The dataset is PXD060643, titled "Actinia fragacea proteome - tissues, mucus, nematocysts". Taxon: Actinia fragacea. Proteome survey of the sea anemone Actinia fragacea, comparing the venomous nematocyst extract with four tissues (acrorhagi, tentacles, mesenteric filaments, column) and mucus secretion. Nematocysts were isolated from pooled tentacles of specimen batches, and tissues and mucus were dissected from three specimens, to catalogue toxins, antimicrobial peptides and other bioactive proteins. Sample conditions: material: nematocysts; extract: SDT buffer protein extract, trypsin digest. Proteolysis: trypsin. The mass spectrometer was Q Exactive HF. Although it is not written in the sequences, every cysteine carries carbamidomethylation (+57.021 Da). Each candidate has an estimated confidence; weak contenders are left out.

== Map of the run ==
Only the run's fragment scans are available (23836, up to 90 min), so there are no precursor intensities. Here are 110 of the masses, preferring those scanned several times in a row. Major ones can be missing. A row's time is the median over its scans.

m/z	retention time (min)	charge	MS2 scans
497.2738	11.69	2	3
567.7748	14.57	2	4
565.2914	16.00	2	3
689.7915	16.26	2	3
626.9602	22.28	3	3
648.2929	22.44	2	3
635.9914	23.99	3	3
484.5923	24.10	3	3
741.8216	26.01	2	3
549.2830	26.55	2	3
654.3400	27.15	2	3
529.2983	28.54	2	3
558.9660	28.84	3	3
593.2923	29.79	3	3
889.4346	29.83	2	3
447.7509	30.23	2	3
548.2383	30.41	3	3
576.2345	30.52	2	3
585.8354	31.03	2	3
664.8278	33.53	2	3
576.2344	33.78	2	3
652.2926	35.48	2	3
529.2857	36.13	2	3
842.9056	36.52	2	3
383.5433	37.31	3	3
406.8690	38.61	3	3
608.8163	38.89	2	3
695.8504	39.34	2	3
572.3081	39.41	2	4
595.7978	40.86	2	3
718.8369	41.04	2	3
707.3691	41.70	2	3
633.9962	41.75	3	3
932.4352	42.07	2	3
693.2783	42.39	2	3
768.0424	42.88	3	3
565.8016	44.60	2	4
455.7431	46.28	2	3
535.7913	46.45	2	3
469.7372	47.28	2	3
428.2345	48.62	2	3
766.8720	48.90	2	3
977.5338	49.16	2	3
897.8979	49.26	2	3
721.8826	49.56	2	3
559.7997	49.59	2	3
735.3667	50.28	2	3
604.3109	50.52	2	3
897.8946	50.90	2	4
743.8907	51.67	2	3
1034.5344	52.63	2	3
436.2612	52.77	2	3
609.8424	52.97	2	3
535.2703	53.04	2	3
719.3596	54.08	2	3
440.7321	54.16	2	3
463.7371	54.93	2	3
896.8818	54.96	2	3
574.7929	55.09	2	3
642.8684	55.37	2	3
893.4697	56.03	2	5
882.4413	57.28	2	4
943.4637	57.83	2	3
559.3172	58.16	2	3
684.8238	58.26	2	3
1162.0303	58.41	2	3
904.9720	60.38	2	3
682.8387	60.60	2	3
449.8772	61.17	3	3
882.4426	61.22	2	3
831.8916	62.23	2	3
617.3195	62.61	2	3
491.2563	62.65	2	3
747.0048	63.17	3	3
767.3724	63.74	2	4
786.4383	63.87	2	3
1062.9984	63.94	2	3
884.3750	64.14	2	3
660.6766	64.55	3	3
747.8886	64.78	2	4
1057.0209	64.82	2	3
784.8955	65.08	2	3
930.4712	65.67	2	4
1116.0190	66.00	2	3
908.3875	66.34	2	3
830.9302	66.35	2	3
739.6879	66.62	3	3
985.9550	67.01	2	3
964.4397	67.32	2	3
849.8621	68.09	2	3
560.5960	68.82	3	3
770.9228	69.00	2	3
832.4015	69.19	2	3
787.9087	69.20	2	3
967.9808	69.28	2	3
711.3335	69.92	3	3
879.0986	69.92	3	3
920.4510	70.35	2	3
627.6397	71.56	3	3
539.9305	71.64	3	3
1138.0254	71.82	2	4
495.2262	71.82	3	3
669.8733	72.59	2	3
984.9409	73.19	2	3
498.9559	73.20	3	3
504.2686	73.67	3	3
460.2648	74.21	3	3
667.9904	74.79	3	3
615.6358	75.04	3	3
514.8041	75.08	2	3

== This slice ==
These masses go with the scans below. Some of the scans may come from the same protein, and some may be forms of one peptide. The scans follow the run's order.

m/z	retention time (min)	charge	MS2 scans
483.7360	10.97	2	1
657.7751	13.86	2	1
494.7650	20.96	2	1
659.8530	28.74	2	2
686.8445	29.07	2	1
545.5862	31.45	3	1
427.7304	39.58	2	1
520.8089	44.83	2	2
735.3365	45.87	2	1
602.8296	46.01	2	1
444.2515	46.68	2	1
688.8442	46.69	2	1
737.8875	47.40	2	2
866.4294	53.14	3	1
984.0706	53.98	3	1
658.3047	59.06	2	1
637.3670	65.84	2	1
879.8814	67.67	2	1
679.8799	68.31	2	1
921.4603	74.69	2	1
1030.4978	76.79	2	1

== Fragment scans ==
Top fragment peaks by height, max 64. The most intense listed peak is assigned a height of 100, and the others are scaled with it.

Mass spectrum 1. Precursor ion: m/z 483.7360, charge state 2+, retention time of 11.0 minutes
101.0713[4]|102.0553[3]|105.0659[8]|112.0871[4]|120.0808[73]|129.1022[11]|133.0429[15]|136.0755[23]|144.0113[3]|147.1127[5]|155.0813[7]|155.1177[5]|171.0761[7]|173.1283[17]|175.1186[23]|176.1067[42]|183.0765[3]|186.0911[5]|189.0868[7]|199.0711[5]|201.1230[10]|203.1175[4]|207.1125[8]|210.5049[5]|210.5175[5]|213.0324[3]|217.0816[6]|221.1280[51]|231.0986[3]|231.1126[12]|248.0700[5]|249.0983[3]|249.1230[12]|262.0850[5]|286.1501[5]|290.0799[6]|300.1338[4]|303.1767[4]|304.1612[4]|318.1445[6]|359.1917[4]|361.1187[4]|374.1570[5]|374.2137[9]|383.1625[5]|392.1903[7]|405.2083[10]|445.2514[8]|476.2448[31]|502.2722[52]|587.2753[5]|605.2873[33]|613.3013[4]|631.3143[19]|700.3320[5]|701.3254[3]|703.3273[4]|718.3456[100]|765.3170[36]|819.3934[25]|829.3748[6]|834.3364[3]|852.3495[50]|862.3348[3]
Best candidate: FTSEGAAQR
Estimated confidence: 0.99
Alternative assignments: none
Protein: Lupus La protein homolog (LOC116298004, A0A6P8IAG4, Actinia tenebrosa)
Labelled peaks: immonium Q = 101.0713; immonium E = 102.0553; immonium R-NH3 = 112.0871; immonium F = 120.0808; TS-H2O internal = 171.0761; y1 = 175.1186; TS internal = 189.0868; SE-H2O internal = 199.0711; SE internal = 217.0816; a2 = 221.1280; b2-H2O = 231.1126; b2 = 249.1230; y2-NH3 = 286.1501; y2 = 303.1767; b3-H2O = 318.1445; y3 = 374.2137; y4 = 445.2514; y5 = 502.2722; y6-H2O = 613.3013; y6 = 631.3143; y7-H2O = 700.3320; y7-NH3 = 701.3254; y7 = 718.3456; y8 = 819.3934

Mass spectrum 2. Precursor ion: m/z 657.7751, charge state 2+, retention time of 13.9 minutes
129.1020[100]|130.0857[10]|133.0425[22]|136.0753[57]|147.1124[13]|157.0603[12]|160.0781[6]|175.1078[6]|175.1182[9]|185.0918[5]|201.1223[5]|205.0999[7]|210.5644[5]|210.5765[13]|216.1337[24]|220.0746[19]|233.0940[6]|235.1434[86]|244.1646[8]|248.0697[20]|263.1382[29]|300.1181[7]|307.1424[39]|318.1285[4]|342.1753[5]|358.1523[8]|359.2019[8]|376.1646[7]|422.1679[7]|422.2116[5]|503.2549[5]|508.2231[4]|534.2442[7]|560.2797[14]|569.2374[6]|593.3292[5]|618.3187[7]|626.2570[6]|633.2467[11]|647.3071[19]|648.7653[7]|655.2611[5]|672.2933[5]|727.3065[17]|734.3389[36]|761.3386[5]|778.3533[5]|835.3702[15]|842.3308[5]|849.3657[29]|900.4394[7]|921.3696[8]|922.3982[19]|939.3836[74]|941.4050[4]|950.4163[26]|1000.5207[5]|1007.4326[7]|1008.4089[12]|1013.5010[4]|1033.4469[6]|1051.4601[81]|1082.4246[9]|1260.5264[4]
Best candidate: CSKPDTGFDCK
Estimated confidence: 0.99
Alternative assignments: none
Protein: Secreted protein PRY1-like (LOC116302439, A0A6P8IMI0, Actinia tenebrosa)
Labelled peaks: y1-H2O = 129.1020; y1-NH3 = 130.0857; a1 = 133.0425; y1 = 147.1124; a2 = 220.0746; b2 = 248.0697; y2 = 307.1424; b3-H2O = 358.1523; b3 = 376.1646; y3 = 422.1679; y9²⁺ = 534.2442; y4 = 569.2374; y5 = 626.2570; PDTGFD internal = 633.2467; prec-H2O²⁺ = 648.7653; y6 = 727.3065; y7 = 842.3308; y8-H2O = 921.3696; y8 = 939.3836; b9 = 1008.4089

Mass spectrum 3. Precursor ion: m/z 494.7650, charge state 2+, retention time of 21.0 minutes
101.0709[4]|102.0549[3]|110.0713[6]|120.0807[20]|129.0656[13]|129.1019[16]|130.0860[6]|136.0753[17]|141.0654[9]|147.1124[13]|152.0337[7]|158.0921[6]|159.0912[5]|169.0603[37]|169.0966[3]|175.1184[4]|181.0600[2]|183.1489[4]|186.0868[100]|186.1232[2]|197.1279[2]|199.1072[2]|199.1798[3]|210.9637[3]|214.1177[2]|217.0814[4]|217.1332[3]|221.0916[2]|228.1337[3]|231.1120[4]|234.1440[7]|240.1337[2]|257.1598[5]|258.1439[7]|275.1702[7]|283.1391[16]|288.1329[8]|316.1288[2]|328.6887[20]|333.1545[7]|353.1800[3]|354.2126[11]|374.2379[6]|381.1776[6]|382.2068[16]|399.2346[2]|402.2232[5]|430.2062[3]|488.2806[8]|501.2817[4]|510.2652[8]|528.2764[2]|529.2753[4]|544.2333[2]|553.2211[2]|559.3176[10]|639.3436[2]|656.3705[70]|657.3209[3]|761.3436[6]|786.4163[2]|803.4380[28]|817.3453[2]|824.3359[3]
Best candidate: GQFPANVQK
Estimated confidence: 0.99
Alternative assignments: none
Protein: Secreted protein PRY1-like (LOC116302439, A0A6P8IMI0, Actinia tenebrosa)
Labelled peaks: immonium Q = 101.0709; immonium F = 120.0807; y1-H2O = 129.1019; y1-NH3 = 130.0860; y1 = 147.1124; a2 = 158.0921; b2-NH3 = 169.0603; PA internal = 169.0966; b2 = 186.0868; NV-CO internal = 186.1232; NV internal = 214.1177; VQ internal = 228.1337; y2-H2O = 257.1598; y2-NH3 = 258.1439; y2 = 275.1702; PAN internal = 283.1391; b3-NH3 = 316.1288; y6²⁺ = 328.6887; b3 = 333.1545; y3 = 374.2379; PANV internal = 382.2068; y7²⁺ = 402.2232; b4 = 430.2062; y4 = 488.2806; PANVQ internal = 510.2652; y5 = 559.3176; y6-NH3 = 639.3436; y6 = 656.3705; y7-NH3 = 786.4163; y7 = 803.4380

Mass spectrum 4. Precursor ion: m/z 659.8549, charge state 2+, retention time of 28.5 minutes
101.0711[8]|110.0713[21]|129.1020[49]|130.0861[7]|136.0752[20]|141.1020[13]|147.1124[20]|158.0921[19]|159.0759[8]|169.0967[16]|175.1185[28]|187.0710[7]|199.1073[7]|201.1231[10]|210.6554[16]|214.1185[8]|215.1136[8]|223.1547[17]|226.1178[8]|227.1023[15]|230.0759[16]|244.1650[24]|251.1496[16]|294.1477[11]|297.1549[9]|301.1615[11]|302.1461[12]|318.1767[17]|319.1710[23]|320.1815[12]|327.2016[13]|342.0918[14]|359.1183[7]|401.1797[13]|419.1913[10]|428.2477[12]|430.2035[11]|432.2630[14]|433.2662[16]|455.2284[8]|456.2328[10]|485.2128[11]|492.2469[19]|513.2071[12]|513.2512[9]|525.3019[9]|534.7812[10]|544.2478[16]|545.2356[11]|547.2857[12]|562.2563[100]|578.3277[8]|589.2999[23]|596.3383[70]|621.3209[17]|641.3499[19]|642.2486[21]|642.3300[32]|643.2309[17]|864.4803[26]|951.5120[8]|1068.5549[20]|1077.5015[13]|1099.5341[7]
Best candidate: APQASPPPTLDPK
Estimated confidence: 0.90
Alternative assignments: none
Protein: E3 ubiquitin-protein ligase XIAP-like (LOC116293821, A0A6P8HN91, Actinia tenebrosa)
Labelled peaks: immonium Q = 101.0711; y1-H2O = 129.1020; y1-NH3 = 130.0861; a2 = 141.1020; y1 = 147.1124; b2 = 169.0967; y2 = 244.1650; b3 = 297.1549; b5 = 455.2284; y8 = 864.4803; y9 = 951.5120

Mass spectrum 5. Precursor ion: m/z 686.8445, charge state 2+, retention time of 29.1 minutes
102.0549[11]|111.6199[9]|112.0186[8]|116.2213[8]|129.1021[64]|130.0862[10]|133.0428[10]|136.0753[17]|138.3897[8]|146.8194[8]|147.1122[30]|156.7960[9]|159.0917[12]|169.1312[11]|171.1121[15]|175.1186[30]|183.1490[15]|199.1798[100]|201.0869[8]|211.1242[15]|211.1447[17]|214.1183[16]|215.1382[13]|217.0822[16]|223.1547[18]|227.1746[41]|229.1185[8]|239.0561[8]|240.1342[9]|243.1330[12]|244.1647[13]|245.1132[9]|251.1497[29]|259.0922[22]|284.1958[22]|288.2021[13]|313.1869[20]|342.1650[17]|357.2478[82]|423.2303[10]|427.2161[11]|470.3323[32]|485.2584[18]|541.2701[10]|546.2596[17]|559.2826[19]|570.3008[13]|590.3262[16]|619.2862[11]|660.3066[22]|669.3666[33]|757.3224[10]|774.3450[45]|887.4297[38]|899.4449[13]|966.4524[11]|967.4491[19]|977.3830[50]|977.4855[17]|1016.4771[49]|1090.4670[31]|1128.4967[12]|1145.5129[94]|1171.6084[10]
Best candidate: LIEELNNQNER as its M+1 isotope
Estimated confidence: 0.99
Alternative assignments: none
Protein: Rootletin-like (LOC116308599, A0A6P8J5G4, Actinia tenebrosa)
Labelled peaks: immonium E = 102.0549; y1 = 175.1186; a2 = 199.1798; b2 = 227.1746; b4 = 485.2584; y4 = 546.2596; y5 = 660.3066; y6-NH3 = 757.3224; y6 = 774.3450; y7 = 887.4297; y8 = 1016.4771; y9-NH3 = 1128.4967; y9 = 1145.5129

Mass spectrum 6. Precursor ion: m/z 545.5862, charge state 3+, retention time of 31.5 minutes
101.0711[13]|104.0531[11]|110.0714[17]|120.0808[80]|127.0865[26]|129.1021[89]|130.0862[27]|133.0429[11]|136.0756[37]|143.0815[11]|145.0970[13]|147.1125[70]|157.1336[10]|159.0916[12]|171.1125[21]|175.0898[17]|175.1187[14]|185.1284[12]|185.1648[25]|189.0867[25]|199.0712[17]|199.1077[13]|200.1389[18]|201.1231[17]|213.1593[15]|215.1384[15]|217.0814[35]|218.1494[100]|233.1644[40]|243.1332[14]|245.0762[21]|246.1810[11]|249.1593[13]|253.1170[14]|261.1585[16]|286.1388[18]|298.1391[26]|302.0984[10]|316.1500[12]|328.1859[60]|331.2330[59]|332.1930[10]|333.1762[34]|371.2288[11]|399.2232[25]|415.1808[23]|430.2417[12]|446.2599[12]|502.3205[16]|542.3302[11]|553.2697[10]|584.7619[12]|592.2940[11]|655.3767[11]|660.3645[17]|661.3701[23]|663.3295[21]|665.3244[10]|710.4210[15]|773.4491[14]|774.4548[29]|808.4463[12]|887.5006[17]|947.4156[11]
Best candidate: no confident match

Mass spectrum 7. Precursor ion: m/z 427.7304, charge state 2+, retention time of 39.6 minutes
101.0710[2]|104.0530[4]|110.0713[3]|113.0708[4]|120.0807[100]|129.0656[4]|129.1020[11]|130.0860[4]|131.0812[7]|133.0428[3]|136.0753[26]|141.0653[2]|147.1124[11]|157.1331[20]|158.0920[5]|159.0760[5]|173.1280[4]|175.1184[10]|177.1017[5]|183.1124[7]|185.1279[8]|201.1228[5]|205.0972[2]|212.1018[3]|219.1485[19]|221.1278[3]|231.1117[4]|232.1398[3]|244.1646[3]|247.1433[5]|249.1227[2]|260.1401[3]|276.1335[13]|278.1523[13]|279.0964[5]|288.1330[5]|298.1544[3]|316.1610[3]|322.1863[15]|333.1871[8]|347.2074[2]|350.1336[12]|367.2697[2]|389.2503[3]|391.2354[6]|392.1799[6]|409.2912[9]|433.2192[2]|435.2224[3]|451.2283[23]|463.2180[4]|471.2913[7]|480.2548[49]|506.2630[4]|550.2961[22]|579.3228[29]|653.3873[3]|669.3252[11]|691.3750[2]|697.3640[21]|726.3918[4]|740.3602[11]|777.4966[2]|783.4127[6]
Best candidate: AGFVFTGR
Estimated confidence: 0.99
Alternative assignments: none
Protein: E3 ubiquitin-protein ligase XIAP-like (LOC116293821, A0A6P8HN91, Actinia tenebrosa)
Labelled peaks: a2 = 101.0710; immonium F = 120.0807; b2 = 129.0656; y1-NH3 = 158.0920; y1 = 175.1184; y2 = 232.1398; b3 = 276.1335; y3-NH3 = 316.1610; y3 = 333.1871; y4 = 480.2548; y5 = 579.3228; y6 = 726.3918; y7 = 783.4127

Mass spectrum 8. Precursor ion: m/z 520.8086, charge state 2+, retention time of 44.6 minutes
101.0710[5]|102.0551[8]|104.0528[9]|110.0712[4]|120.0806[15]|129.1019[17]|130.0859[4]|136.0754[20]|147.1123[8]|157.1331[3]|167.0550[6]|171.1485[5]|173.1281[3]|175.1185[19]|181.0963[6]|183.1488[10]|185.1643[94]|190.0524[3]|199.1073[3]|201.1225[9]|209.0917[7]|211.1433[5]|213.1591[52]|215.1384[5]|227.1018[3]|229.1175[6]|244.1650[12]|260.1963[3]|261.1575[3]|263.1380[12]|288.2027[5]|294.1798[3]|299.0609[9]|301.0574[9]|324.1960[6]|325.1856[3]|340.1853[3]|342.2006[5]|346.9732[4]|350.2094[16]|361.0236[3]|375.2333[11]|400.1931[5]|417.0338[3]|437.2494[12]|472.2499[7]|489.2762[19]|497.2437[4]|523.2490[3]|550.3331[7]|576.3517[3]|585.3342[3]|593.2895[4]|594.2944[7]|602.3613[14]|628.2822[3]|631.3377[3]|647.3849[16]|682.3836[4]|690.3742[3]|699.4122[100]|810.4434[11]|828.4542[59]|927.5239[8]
Best candidate: LVEPLNSLR
Estimated confidence: 0.99
Alternative assignments: none
Protein: VWFA domain-containing protein (LOC116307829, A0A6P8J883, Actinia tenebrosa)
Labelled peaks: immonium E = 102.0551; SL-CO internal = 173.1281; y1 = 175.1185; PL-CO internal = 183.1488; a2 = 185.1643; EP-CO internal = 199.1073; SL internal = 201.1225; EP-H2O internal = 209.0917; PL internal = 211.1433; b2 = 213.1591; EP internal = 227.1018; VE internal = 229.1175; y2 = 288.2027; PLN internal = 325.1856; EPL internal = 340.1853; b3 = 342.2006; y6²⁺ = 350.2094; y3 = 375.2333; y4-NH3 = 472.2499; y4 = 489.2762; y5-NH3 = 585.3342; y5 = 602.3613; y6-NH3 = 682.3836; y6 = 699.4122; y7-H2O = 810.4434; y7 = 828.4542; y8 = 927.5239

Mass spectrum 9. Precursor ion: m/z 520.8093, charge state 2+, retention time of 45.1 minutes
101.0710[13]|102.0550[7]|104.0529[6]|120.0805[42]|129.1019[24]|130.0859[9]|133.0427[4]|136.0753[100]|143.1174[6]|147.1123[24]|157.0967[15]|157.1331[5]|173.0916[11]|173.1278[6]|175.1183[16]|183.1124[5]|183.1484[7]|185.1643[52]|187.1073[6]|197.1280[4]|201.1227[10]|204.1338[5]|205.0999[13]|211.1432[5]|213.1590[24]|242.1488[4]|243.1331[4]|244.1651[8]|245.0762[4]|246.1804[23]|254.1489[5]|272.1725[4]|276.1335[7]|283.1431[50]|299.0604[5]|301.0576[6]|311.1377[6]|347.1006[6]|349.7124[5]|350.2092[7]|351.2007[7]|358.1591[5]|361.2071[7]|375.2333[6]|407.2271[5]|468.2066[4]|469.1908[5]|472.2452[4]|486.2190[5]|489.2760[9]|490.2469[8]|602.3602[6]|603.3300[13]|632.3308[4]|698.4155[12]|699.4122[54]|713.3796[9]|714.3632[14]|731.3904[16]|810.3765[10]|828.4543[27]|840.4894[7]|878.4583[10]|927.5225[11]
Same precursor as scan 8. Shared peaks include scan 8's y1, y3, y4, y5, y6, y6²⁺, y7 and y8.
Best candidate: LVEPLNSLR
Estimated confidence: 0.99
Alternative assignments: none
Protein: VWFA domain-containing protein (LOC116307829, A0A6P8J883, Actinia tenebrosa)
Labelled peaks: immonium E = 102.0550; y1 = 175.1183; a2 = 185.1643; b2 = 213.1590; y6²⁺ = 350.2092; y3 = 375.2333; y4-NH3 = 472.2452; y4 = 489.2760; y5 = 602.3602; y6 = 699.4122; y7 = 828.4543; y8 = 927.5225

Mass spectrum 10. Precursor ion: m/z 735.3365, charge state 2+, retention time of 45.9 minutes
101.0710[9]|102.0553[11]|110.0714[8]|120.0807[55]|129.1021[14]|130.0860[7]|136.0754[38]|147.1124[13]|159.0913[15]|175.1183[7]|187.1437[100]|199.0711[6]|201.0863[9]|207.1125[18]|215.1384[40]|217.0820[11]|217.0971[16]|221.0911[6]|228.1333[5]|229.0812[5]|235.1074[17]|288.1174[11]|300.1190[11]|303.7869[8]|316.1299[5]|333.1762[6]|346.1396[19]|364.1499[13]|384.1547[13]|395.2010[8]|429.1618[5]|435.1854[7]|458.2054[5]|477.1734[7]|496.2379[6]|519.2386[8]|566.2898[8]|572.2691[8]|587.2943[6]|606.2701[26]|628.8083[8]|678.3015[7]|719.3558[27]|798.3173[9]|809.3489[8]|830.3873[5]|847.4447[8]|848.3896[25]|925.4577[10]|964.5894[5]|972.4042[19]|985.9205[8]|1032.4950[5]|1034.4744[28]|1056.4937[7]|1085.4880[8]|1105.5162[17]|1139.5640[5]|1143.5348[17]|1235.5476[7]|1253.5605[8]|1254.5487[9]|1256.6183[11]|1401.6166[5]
Best candidate: no confident match

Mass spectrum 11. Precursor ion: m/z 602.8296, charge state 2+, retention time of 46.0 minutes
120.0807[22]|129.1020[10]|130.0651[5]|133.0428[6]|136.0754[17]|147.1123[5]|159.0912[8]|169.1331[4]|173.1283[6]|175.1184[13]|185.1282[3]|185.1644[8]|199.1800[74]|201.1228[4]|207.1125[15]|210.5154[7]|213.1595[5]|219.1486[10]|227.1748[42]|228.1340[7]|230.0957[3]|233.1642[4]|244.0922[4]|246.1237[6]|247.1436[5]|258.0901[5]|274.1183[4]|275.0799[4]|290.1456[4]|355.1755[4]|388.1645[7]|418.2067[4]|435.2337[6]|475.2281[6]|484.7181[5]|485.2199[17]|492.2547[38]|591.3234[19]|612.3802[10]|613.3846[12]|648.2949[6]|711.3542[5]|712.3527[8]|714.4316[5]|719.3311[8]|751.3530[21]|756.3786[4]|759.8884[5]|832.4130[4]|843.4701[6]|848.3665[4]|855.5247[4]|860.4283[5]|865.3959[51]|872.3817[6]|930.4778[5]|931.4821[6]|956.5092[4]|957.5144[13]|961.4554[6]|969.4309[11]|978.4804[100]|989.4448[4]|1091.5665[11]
Best candidate: IILNCVGPYR
Estimated confidence: 0.99
Alternative assignments: none
Protein: Saccharopine dehydrogenase-like oxidoreductase (LOC116292468, A0A6P8HSK2, Actinia tenebrosa)
Labelled peaks: immonium C(cam) = 133.0428; immonium Y = 136.0754; y1 = 175.1184; a2 = 199.1800; b2 = 227.1748; LN internal = 228.1340; NC internal = 275.0799; LNC internal = 388.1645; y3-NH3 = 418.2067; y3 = 435.2337; y4-NH3 = 475.2281; y4 = 492.2547; y5 = 591.3234; y6 = 751.3530; y7-NH3 = 848.3665; y7 = 865.3959; y8-NH3 = 961.4554; y8 = 978.4804; y9 = 1091.5665

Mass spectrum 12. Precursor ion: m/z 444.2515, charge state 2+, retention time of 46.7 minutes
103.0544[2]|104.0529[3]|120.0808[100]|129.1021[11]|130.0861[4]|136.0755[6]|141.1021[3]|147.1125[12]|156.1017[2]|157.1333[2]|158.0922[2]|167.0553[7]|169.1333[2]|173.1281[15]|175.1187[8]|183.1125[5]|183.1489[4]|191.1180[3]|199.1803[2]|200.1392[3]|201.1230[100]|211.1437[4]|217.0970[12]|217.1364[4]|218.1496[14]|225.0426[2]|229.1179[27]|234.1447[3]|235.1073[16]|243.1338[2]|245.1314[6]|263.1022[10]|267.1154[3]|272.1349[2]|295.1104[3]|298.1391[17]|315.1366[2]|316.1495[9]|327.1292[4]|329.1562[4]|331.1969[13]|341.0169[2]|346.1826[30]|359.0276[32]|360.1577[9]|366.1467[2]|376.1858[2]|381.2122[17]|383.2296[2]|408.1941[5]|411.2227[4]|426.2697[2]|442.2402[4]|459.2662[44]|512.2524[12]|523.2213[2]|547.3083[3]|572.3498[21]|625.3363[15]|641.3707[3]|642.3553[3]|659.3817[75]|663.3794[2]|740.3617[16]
Best candidate: DLSLLGNR
Estimated confidence: 0.95
Alternative assignments: none
Protein: E3 ubiquitin-protein ligase XIAP-like (LOC116293821, A0A6P8HN91, Actinia tenebrosa)
Labelled peaks: y1-NH3 = 158.0922; y1 = 175.1187; a2 = 201.1230; b2 = 229.1179; y2-NH3 = 272.1349; b3-H2O = 298.1391; b3 = 316.1495; y3-NH3 = 329.1562; y3 = 346.1826; b4-H2O = 411.2227; y4-NH3 = 442.2402; y4 = 459.2662; y5 = 572.3498; y6-H2O = 641.3707; y6-NH3 = 642.3553; y6 = 659.3817

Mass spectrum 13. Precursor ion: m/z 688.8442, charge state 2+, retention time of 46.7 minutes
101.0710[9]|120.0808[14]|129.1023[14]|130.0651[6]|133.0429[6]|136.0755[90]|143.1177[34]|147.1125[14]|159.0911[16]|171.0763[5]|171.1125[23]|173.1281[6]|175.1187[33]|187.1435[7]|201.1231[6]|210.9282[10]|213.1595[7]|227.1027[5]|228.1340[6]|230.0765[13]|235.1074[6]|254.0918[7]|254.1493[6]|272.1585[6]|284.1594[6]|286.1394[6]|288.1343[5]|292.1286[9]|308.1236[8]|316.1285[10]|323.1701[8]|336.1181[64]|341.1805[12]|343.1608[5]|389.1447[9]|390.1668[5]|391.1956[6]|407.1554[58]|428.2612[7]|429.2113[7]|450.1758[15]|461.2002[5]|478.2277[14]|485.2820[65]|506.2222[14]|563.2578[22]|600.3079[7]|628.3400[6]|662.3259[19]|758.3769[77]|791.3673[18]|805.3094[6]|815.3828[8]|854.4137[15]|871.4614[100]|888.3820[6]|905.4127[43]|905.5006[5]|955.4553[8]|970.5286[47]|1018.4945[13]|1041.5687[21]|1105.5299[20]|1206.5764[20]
Best candidate: DGYAVLASDGPGVR
Estimated confidence: 0.99
Alternative assignments: none
Protein: Gephyrin-like (LOC116294904, A0A6P8I0P5, Actinia tenebrosa)
Labelled peaks: immonium Y = 136.0755; AV-CO internal = 143.1177; AV internal = 171.1125; y1 = 175.1187; VL internal = 213.1595; YA internal = 235.1074; PGV internal = 254.1493; LAS internal = 272.1585; GYA internal = 292.1286; a3 = 308.1236; b3 = 336.1181; b4-H2O = 389.1447; GYAV internal = 391.1956; b4 = 407.1554; y4 = 428.2612; a5 = 478.2277; y5 = 485.2820; b5 = 506.2222; y6 = 600.3079; y8 = 758.3769; y9 = 871.4614; y10 = 970.5286; y11 = 1041.5687

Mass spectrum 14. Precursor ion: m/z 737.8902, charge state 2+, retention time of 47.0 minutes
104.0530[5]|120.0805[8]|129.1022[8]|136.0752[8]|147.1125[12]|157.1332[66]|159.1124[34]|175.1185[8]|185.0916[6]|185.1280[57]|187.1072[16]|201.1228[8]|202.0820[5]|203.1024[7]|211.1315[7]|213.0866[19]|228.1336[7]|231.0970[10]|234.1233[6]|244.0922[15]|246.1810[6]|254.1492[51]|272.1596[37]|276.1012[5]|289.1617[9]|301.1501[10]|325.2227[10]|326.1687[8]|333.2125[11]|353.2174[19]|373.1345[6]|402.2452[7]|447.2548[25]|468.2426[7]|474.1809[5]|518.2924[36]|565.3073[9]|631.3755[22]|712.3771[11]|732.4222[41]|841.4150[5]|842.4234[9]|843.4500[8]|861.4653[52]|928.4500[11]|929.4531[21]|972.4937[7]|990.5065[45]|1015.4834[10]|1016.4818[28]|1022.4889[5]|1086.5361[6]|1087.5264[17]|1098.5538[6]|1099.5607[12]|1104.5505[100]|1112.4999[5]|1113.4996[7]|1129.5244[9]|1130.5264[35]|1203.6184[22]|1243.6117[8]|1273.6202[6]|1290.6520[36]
Best candidate: ALSVNEETLANSVK
Estimated confidence: 0.99
Alternative assignments: none
Protein: Lupus La protein homolog (LOC116298004, A0A6P8IAG4, Actinia tenebrosa)
Labelled peaks: y1-H2O = 129.1022; y1 = 147.1125; a2 = 157.1332; SV-CO internal = 159.1124; b2 = 185.1280; SV internal = 187.1072; LS internal = 201.1228; NS internal = 202.0820; ET-CO internal = 203.1024; ET-H2O internal = 213.0866; ET internal = 231.0970; NE internal = 244.0922; y2 = 246.1810; b3-H2O = 254.1492; b3 = 272.1596; SVN internal = 301.1501; y3 = 333.2125; b4-H2O = 353.2174; NEE internal = 373.1345; y4 = 447.2548; b5-NH3 = 468.2426; NEET internal = 474.1809; y5 = 518.2924; y6 = 631.3755; y7 = 732.4222; y8-H2O = 843.4500; y8 = 861.4653; y9-H2O = 972.4937; y9 = 990.5065; y10-H2O = 1086.5361; y10-NH3 = 1087.5264; y10 = 1104.5505; y11 = 1203.6184; y12-NH3 = 1273.6202; y12 = 1290.6520

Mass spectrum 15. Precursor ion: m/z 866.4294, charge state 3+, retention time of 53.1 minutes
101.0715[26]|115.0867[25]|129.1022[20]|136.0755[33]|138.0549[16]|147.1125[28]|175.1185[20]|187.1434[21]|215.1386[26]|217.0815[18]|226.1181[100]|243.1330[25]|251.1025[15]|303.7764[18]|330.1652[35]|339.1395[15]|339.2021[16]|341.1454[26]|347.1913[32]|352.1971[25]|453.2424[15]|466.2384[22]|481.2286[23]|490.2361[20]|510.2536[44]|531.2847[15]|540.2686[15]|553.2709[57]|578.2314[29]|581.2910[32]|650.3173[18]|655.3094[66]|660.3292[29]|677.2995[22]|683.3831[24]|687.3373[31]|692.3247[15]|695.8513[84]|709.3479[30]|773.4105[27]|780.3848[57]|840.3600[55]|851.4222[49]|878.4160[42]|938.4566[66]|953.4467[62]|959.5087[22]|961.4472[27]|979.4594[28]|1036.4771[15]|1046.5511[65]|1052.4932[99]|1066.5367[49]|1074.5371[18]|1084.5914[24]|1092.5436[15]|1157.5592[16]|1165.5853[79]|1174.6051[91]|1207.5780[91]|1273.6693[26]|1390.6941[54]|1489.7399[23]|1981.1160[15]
Best candidate: TIHNSPPMTLDPQLNSAAQAYAEK
Estimated confidence: 0.99
Alternative assignments: none
Protein: Secreted protein PRY1-like (LOC116302439, A0A6P8IMI0, Actinia tenebrosa)
Labelled peaks: immonium Q = 101.0715; y1-H2O = 129.1022; immonium Y = 136.0755; y1 = 147.1125; a2 = 187.1434; b2 = 215.1386; PQ internal = 226.1181; y3-NH3 = 330.1652; HNS internal = 339.1395; PQL internal = 339.2021; DPQ internal = 341.1454; y3 = 347.1913; b3 = 352.1971; PQLN internal = 453.2424; b4 = 466.2384; b9-H2O²⁺ = 481.2286; b9²⁺ = 490.2361; y4 = 510.2536; b5 = 553.2709; y5 = 581.2910; b6 = 650.3173; PPMTLD internal = 655.3094; y13-NH3²⁺ = 687.3373; y6-NH3 = 692.3247; y13²⁺ = 695.8513; y6 = 709.3479; y7 = 780.3848; y8 = 851.4222; b8 = 878.4160; y9 = 938.4566; b9-H2O = 961.4472; b9 = 979.4594; y10 = 1052.4932; b10-H2O = 1074.5371; b10 = 1092.5436; y11 = 1165.5853; b11 = 1207.5780; y13 = 1390.6941

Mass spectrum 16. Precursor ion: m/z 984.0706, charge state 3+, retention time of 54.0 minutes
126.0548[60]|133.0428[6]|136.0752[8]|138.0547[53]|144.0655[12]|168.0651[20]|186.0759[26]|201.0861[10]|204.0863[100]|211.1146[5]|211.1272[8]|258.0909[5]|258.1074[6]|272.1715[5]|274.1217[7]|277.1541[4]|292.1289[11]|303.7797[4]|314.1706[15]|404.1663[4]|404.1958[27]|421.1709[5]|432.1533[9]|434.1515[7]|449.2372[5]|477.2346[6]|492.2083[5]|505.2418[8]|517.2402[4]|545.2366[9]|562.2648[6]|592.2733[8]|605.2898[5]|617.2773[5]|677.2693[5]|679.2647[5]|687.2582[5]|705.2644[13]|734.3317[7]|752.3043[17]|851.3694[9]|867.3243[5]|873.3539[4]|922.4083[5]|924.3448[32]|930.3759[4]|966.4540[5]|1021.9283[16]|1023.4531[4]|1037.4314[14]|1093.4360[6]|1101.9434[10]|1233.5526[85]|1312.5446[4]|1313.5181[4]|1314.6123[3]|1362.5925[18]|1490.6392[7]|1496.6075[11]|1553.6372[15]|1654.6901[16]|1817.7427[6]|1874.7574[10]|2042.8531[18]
Best candidate: unidentified

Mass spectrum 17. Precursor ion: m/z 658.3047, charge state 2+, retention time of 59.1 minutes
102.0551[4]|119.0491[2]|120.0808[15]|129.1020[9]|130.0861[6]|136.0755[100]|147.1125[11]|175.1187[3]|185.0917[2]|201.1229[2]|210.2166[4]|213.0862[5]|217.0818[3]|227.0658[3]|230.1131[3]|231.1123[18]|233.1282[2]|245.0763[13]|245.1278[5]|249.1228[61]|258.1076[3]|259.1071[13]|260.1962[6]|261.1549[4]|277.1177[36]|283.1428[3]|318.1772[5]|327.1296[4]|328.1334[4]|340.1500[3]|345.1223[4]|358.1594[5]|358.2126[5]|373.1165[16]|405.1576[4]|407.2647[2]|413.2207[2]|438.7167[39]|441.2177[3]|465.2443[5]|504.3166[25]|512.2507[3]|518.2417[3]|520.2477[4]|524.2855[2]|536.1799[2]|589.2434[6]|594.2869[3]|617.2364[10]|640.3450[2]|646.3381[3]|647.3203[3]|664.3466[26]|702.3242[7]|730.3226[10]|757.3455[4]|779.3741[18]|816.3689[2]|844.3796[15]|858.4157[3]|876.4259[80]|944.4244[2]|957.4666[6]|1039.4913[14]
Best candidate: EFYPDCPFLK
Estimated confidence: 0.99
Alternative assignments: none
Protein: E3 ubiquitin-protein ligase XIAP-like (LOC116293821, A0A6P8HN91, Actinia tenebrosa)
Labelled peaks: a1 = 102.0551; immonium F = 120.0808; y1-H2O = 129.1020; y1-NH3 = 130.0861; immonium Y = 136.0755; y1 = 147.1125; PD-CO internal = 185.0917; PD internal = 213.0862; PF internal = 245.1278; a2 = 249.1228; b2-H2O = 259.1071; y2 = 260.1962; b2 = 277.1177; PFL internal = 358.2126; PDC internal = 373.1165; CPF internal = 405.1576; y3 = 407.2647; y7²⁺ = 438.7167; y4 = 504.3166; CPFL internal = 518.2417; y8²⁺ = 520.2477; YPDC internal = 536.1799; PDCPF internal = 617.2364; y5-NH3 = 647.3203; y5 = 664.3466; PDCPFL internal = 730.3226; y6 = 779.3741; y7-H2O = 858.4157; y7 = 876.4259; y8 = 1039.4913

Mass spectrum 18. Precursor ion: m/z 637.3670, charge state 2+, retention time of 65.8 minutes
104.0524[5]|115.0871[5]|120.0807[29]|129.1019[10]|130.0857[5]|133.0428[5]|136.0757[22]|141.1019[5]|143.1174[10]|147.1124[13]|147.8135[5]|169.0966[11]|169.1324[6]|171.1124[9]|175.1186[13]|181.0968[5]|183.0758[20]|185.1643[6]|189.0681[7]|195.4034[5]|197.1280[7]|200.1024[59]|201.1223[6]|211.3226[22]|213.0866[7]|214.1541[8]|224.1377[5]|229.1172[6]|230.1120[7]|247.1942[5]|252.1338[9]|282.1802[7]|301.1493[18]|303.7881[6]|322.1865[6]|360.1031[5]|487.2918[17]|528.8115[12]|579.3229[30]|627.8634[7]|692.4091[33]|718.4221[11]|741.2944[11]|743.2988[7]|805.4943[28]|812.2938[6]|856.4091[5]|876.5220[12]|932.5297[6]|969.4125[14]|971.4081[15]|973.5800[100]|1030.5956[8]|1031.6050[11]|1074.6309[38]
Best candidate: AQTPAILGLSFR
Estimated confidence: 0.99
Alternative assignments: none
Protein: Elongin-B (LOC116287316, A0A6P8H322, Actinia tenebrosa)
Labelled peaks: immonium F = 120.0807; PA-CO internal = 141.1019; LG-CO internal = 143.1174; PA internal = 169.0966; LG internal = 171.1124; y1 = 175.1186; b2-NH3 = 183.0758; b2 = 200.1024; LS internal = 201.1223; QT internal = 230.1120; PAI internal = 282.1802; b3 = 301.1493; y2 = 322.1865; y9²⁺ = 487.2918; y10-H2O²⁺ = 528.8115; y5 = 579.3229; y6 = 692.4091; y7 = 805.4943; y8 = 876.5220; y9 = 973.5800; y10 = 1074.6309

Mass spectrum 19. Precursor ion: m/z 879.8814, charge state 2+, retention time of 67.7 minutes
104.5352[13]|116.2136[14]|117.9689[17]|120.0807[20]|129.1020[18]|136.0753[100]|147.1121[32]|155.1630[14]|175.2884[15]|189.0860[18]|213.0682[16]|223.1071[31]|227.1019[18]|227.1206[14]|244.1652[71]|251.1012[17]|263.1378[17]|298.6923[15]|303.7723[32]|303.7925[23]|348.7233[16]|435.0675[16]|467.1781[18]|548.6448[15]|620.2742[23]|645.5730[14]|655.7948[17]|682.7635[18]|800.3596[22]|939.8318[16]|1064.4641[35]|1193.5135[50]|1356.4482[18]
Best candidate: YSTDVETYYMFDPK
Estimated confidence: 0.99
Alternative assignments: none
Protein: VWFA domain-containing protein (LOC116307829, A0A6P8J883, Actinia tenebrosa)
Labelled peaks: immonium F = 120.0807; y1-H2O = 129.1020; immonium Y = 136.0753; y1 = 147.1121; ST internal = 189.0860; a2 = 223.1071; y2 = 244.1652; b2 = 251.1012; b4 = 467.1781; y5-NH3 = 620.2742; y6 = 800.3596; y8 = 1064.4641; y9 = 1193.5135

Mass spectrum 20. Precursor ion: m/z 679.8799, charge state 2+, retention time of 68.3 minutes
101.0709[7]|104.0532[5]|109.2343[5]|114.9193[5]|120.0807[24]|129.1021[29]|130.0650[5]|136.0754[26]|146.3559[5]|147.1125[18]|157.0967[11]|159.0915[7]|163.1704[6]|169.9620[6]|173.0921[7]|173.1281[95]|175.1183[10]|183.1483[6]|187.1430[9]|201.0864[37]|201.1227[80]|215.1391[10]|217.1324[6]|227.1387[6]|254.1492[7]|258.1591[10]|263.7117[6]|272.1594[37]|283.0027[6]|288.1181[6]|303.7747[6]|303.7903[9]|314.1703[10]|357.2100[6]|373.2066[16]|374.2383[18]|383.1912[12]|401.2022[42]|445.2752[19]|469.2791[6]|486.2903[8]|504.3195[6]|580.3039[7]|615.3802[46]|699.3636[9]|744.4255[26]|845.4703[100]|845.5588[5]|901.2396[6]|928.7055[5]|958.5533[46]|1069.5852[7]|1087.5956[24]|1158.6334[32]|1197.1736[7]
Best candidate: SLAEITEGLANLK
Estimated confidence: 0.99
Alternative assignments: none
Protein: E3 ubiquitin-protein ligase XIAP-like (LOC116293821, A0A6P8HN91, Actinia tenebrosa)
Labelled peaks: y1-H2O = 129.1021; y1 = 147.1125; AE-CO internal = 173.0921; a2 = 173.1281; IT-CO internal = 187.1430; AE internal = 201.0864; b2 = 201.1227; IT internal = 215.1391; b3-H2O = 254.1492; b3 = 272.1594; TEG internal = 288.1181; LAE internal = 314.1703; y3-NH3 = 357.2100; a4 = 373.2066; y3 = 374.2383; b4-H2O = 383.1912; b4 = 401.2022; y4 = 445.2752; y6 = 615.3802; y7 = 744.4255; y8 = 845.4703; y9 = 958.5533; y10-H2O = 1069.5852; y10 = 1087.5956; y11 = 1158.6334

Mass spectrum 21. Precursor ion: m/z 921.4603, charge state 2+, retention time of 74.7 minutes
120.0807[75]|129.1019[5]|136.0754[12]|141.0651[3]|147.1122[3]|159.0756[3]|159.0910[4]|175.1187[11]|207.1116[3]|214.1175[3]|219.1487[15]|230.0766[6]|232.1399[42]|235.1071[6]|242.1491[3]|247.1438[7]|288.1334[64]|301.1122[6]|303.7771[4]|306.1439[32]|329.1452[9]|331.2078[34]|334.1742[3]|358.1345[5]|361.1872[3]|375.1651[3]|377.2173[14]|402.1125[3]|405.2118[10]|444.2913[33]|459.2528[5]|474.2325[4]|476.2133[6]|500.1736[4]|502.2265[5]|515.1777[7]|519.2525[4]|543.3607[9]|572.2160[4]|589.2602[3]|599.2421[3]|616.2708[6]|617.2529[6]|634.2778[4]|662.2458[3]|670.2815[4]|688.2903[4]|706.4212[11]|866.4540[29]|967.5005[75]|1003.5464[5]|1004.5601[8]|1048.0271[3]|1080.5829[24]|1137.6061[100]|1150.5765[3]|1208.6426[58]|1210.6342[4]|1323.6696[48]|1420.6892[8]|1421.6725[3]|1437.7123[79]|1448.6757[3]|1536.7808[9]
Best candidate: ASFVNDAGLTCYVIVGR
Estimated confidence: 0.99
Alternative assignments: none
Protein: Secreted protein PRY1-like (LOC116302439, A0A6P8IMI0, Actinia tenebrosa)
Labelled peaks: immonium F = 120.0807; immonium Y = 136.0754; b2-H2O = 141.0651; b2 = 159.0756; y1 = 175.1187; SF-CO internal = 207.1116; VN internal = 214.1175; FV-CO internal = 219.1487; ND internal = 230.0766; y2 = 232.1399; SF internal = 235.1071; AGL internal = 242.1491; FV internal = 247.1438; b3-H2O = 288.1334; NDA internal = 301.1122; b3 = 306.1439; VND internal = 329.1452; y3 = 331.2078; SFV internal = 334.1742; NDAG internal = 358.1345; FVN internal = 361.1872; a4 = 377.2173; b4 = 405.2118; y4 = 444.2913; FVND internal = 476.2133; b5-NH3 = 502.2265; b5 = 519.2525; y5 = 543.3607; b6-H2O = 616.2708; b6-NH3 = 617.2529; b6 = 634.2778; b7-NH3 = 688.2903; y6 = 706.4212; y7 = 866.4540; y8 = 967.5005; y9 = 1080.5829; y10 = 1137.6061; y11 = 1208.6426; y12 = 1323.6696; y13-NH3 = 1420.6892; y13 = 1437.7123; y14 = 1536.7808

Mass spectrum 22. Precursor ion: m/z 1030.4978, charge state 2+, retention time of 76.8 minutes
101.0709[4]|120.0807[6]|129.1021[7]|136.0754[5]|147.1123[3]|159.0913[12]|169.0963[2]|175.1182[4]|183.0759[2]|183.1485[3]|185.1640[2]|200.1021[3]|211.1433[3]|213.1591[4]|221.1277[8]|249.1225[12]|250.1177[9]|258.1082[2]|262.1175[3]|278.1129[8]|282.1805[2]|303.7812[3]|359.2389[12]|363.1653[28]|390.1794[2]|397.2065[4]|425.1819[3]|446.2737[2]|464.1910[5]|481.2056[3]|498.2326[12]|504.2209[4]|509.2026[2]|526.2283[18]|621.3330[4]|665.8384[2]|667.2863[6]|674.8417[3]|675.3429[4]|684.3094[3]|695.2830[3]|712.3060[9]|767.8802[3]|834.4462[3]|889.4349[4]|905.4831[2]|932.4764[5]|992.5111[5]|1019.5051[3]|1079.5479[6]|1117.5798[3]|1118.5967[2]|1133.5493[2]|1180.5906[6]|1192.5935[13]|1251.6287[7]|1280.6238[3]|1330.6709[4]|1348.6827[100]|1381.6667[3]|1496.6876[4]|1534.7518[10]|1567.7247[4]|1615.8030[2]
Best candidate: TFNYWPATSSANVFDLAR
Estimated confidence: 0.99
Alternative assignments: none
Protein: E3 ubiquitin-protein ligase XIAP-like (LOC116293821, A0A6P8HN91, Actinia tenebrosa)
Labelled peaks: immonium F = 120.0807; immonium Y = 136.0754; immonium W = 159.0913; PA internal = 169.0963; y1 = 175.1182; a2 = 221.1277; b2 = 249.1225; NY-CO internal = 250.1177; FN internal = 262.1175; NY internal = 278.1129; y3 = 359.2389; b3 = 363.1653; FNY internal = 425.1819; NYW internal = 464.1910; a4 = 498.2326; b4-NH3 = 509.2026; b4 = 526.2283; y5 = 621.3330; y13-H2O²⁺ = 665.8384; y13²⁺ = 674.8417; y13²⁺ isotope = 675.3429; a5 = 684.3094; b5-NH3 = 695.2830; b5 = 712.3060; y14²⁺ = 767.8802; y7 = 834.4462; y8 = 905.4831; y9 = 992.5111; y10 = 1079.5479; y11 = 1180.5906; y12 = 1251.6287; y13-H2O = 1330.6709; y13 = 1348.6827; y14 = 1534.7518

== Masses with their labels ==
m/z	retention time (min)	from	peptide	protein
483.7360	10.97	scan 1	FTSEGAAQR	Lupus La protein homolog (A0A6P8IAG4)
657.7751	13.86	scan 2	CSKPDTGFDCK	Secreted protein PRY1-like (A0A6P8IMI0)
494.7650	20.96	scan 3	GQFPANVQK	Secreted protein PRY1-like (A0A6P8IMI0)
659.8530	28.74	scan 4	APQASPPPTLDPK	E3 ubiquitin-protein ligase XIAP-like (A0A6P8HN91)
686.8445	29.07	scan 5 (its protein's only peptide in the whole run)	LIEELNNQNER as its M+1 isotope	Rootletin-like (A0A6P8J5G4) (rests on one peptide)
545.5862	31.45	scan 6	unknown	-
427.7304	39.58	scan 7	AGFVFTGR	E3 ubiquitin-protein ligase XIAP-like (A0A6P8HN91)
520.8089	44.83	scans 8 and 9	LVEPLNSLR	VWFA domain-containing protein (A0A6P8J883)
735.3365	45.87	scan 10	unknown	-
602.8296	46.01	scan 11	IILNCVGPYR	Saccharopine dehydrogenase-like oxidoreductase (A0A6P8HSK2)
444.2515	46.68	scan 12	DLSLLGNR	E3 ubiquitin-protein ligase XIAP-like (A0A6P8HN91)
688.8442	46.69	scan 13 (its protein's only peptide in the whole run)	DGYAVLASDGPGVR	Gephyrin-like (A0A6P8I0P5) (rests on one peptide)
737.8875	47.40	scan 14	ALSVNEETLANSVK	Lupus La protein homolog (A0A6P8IAG4)
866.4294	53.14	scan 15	TIHNSPPMTLDPQLNSAAQAYAEK	Secreted protein PRY1-like (A0A6P8IMI0)
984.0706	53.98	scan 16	unknown	-
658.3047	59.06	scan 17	EFYPDCPFLK	E3 ubiquitin-protein ligase XIAP-like (A0A6P8HN91)
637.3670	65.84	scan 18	AQTPAILGLSFR	Elongin-B (A0A6P8H322)
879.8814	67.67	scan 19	YSTDVETYYMFDPK	VWFA domain-containing protein (A0A6P8J883)
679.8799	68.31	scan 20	SLAEITEGLANLK	E3 ubiquitin-protein ligase XIAP-like (A0A6P8HN91)
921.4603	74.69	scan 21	ASFVNDAGLTCYVIVGR	Secreted protein PRY1-like (A0A6P8IMI0)
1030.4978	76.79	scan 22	TFNYWPATSSANVFDLAR	E3 ubiquitin-protein ligase XIAP-like (A0A6P8HN91)

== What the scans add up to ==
- Scans 1 and 14: 2 peptides of Lupus La protein homolog (LOC116298004, A0A6P8IAG4, Actinia tenebrosa). These scans cover residues 71-84 and 285-293 of its 413 residues.
- Scans 2, 3, 15 and 21: 4 peptides of Secreted protein PRY1-like (LOC116302439, A0A6P8IMI0, Actinia tenebrosa). These scans cover residues 392-415, 441-451, 494-510 and 519-527 of its 539 residues.
- Scans 4, 7, 12, 17, 20 and 22: 6 peptides of E3 ubiquitin-protein ligase XIAP-like (LOC116293821, A0A6P8HN91, Actinia tenebrosa). These scans cover residues 120-140, 143-168, 196-205 and 297-309 of its 313 residues.
- Scans 8, 9 and 19: 2 peptides of VWFA domain-containing protein (LOC116307829, A0A6P8J883, Actinia tenebrosa). These scans cover residues 150-163 and 236-244 of its 491 residues.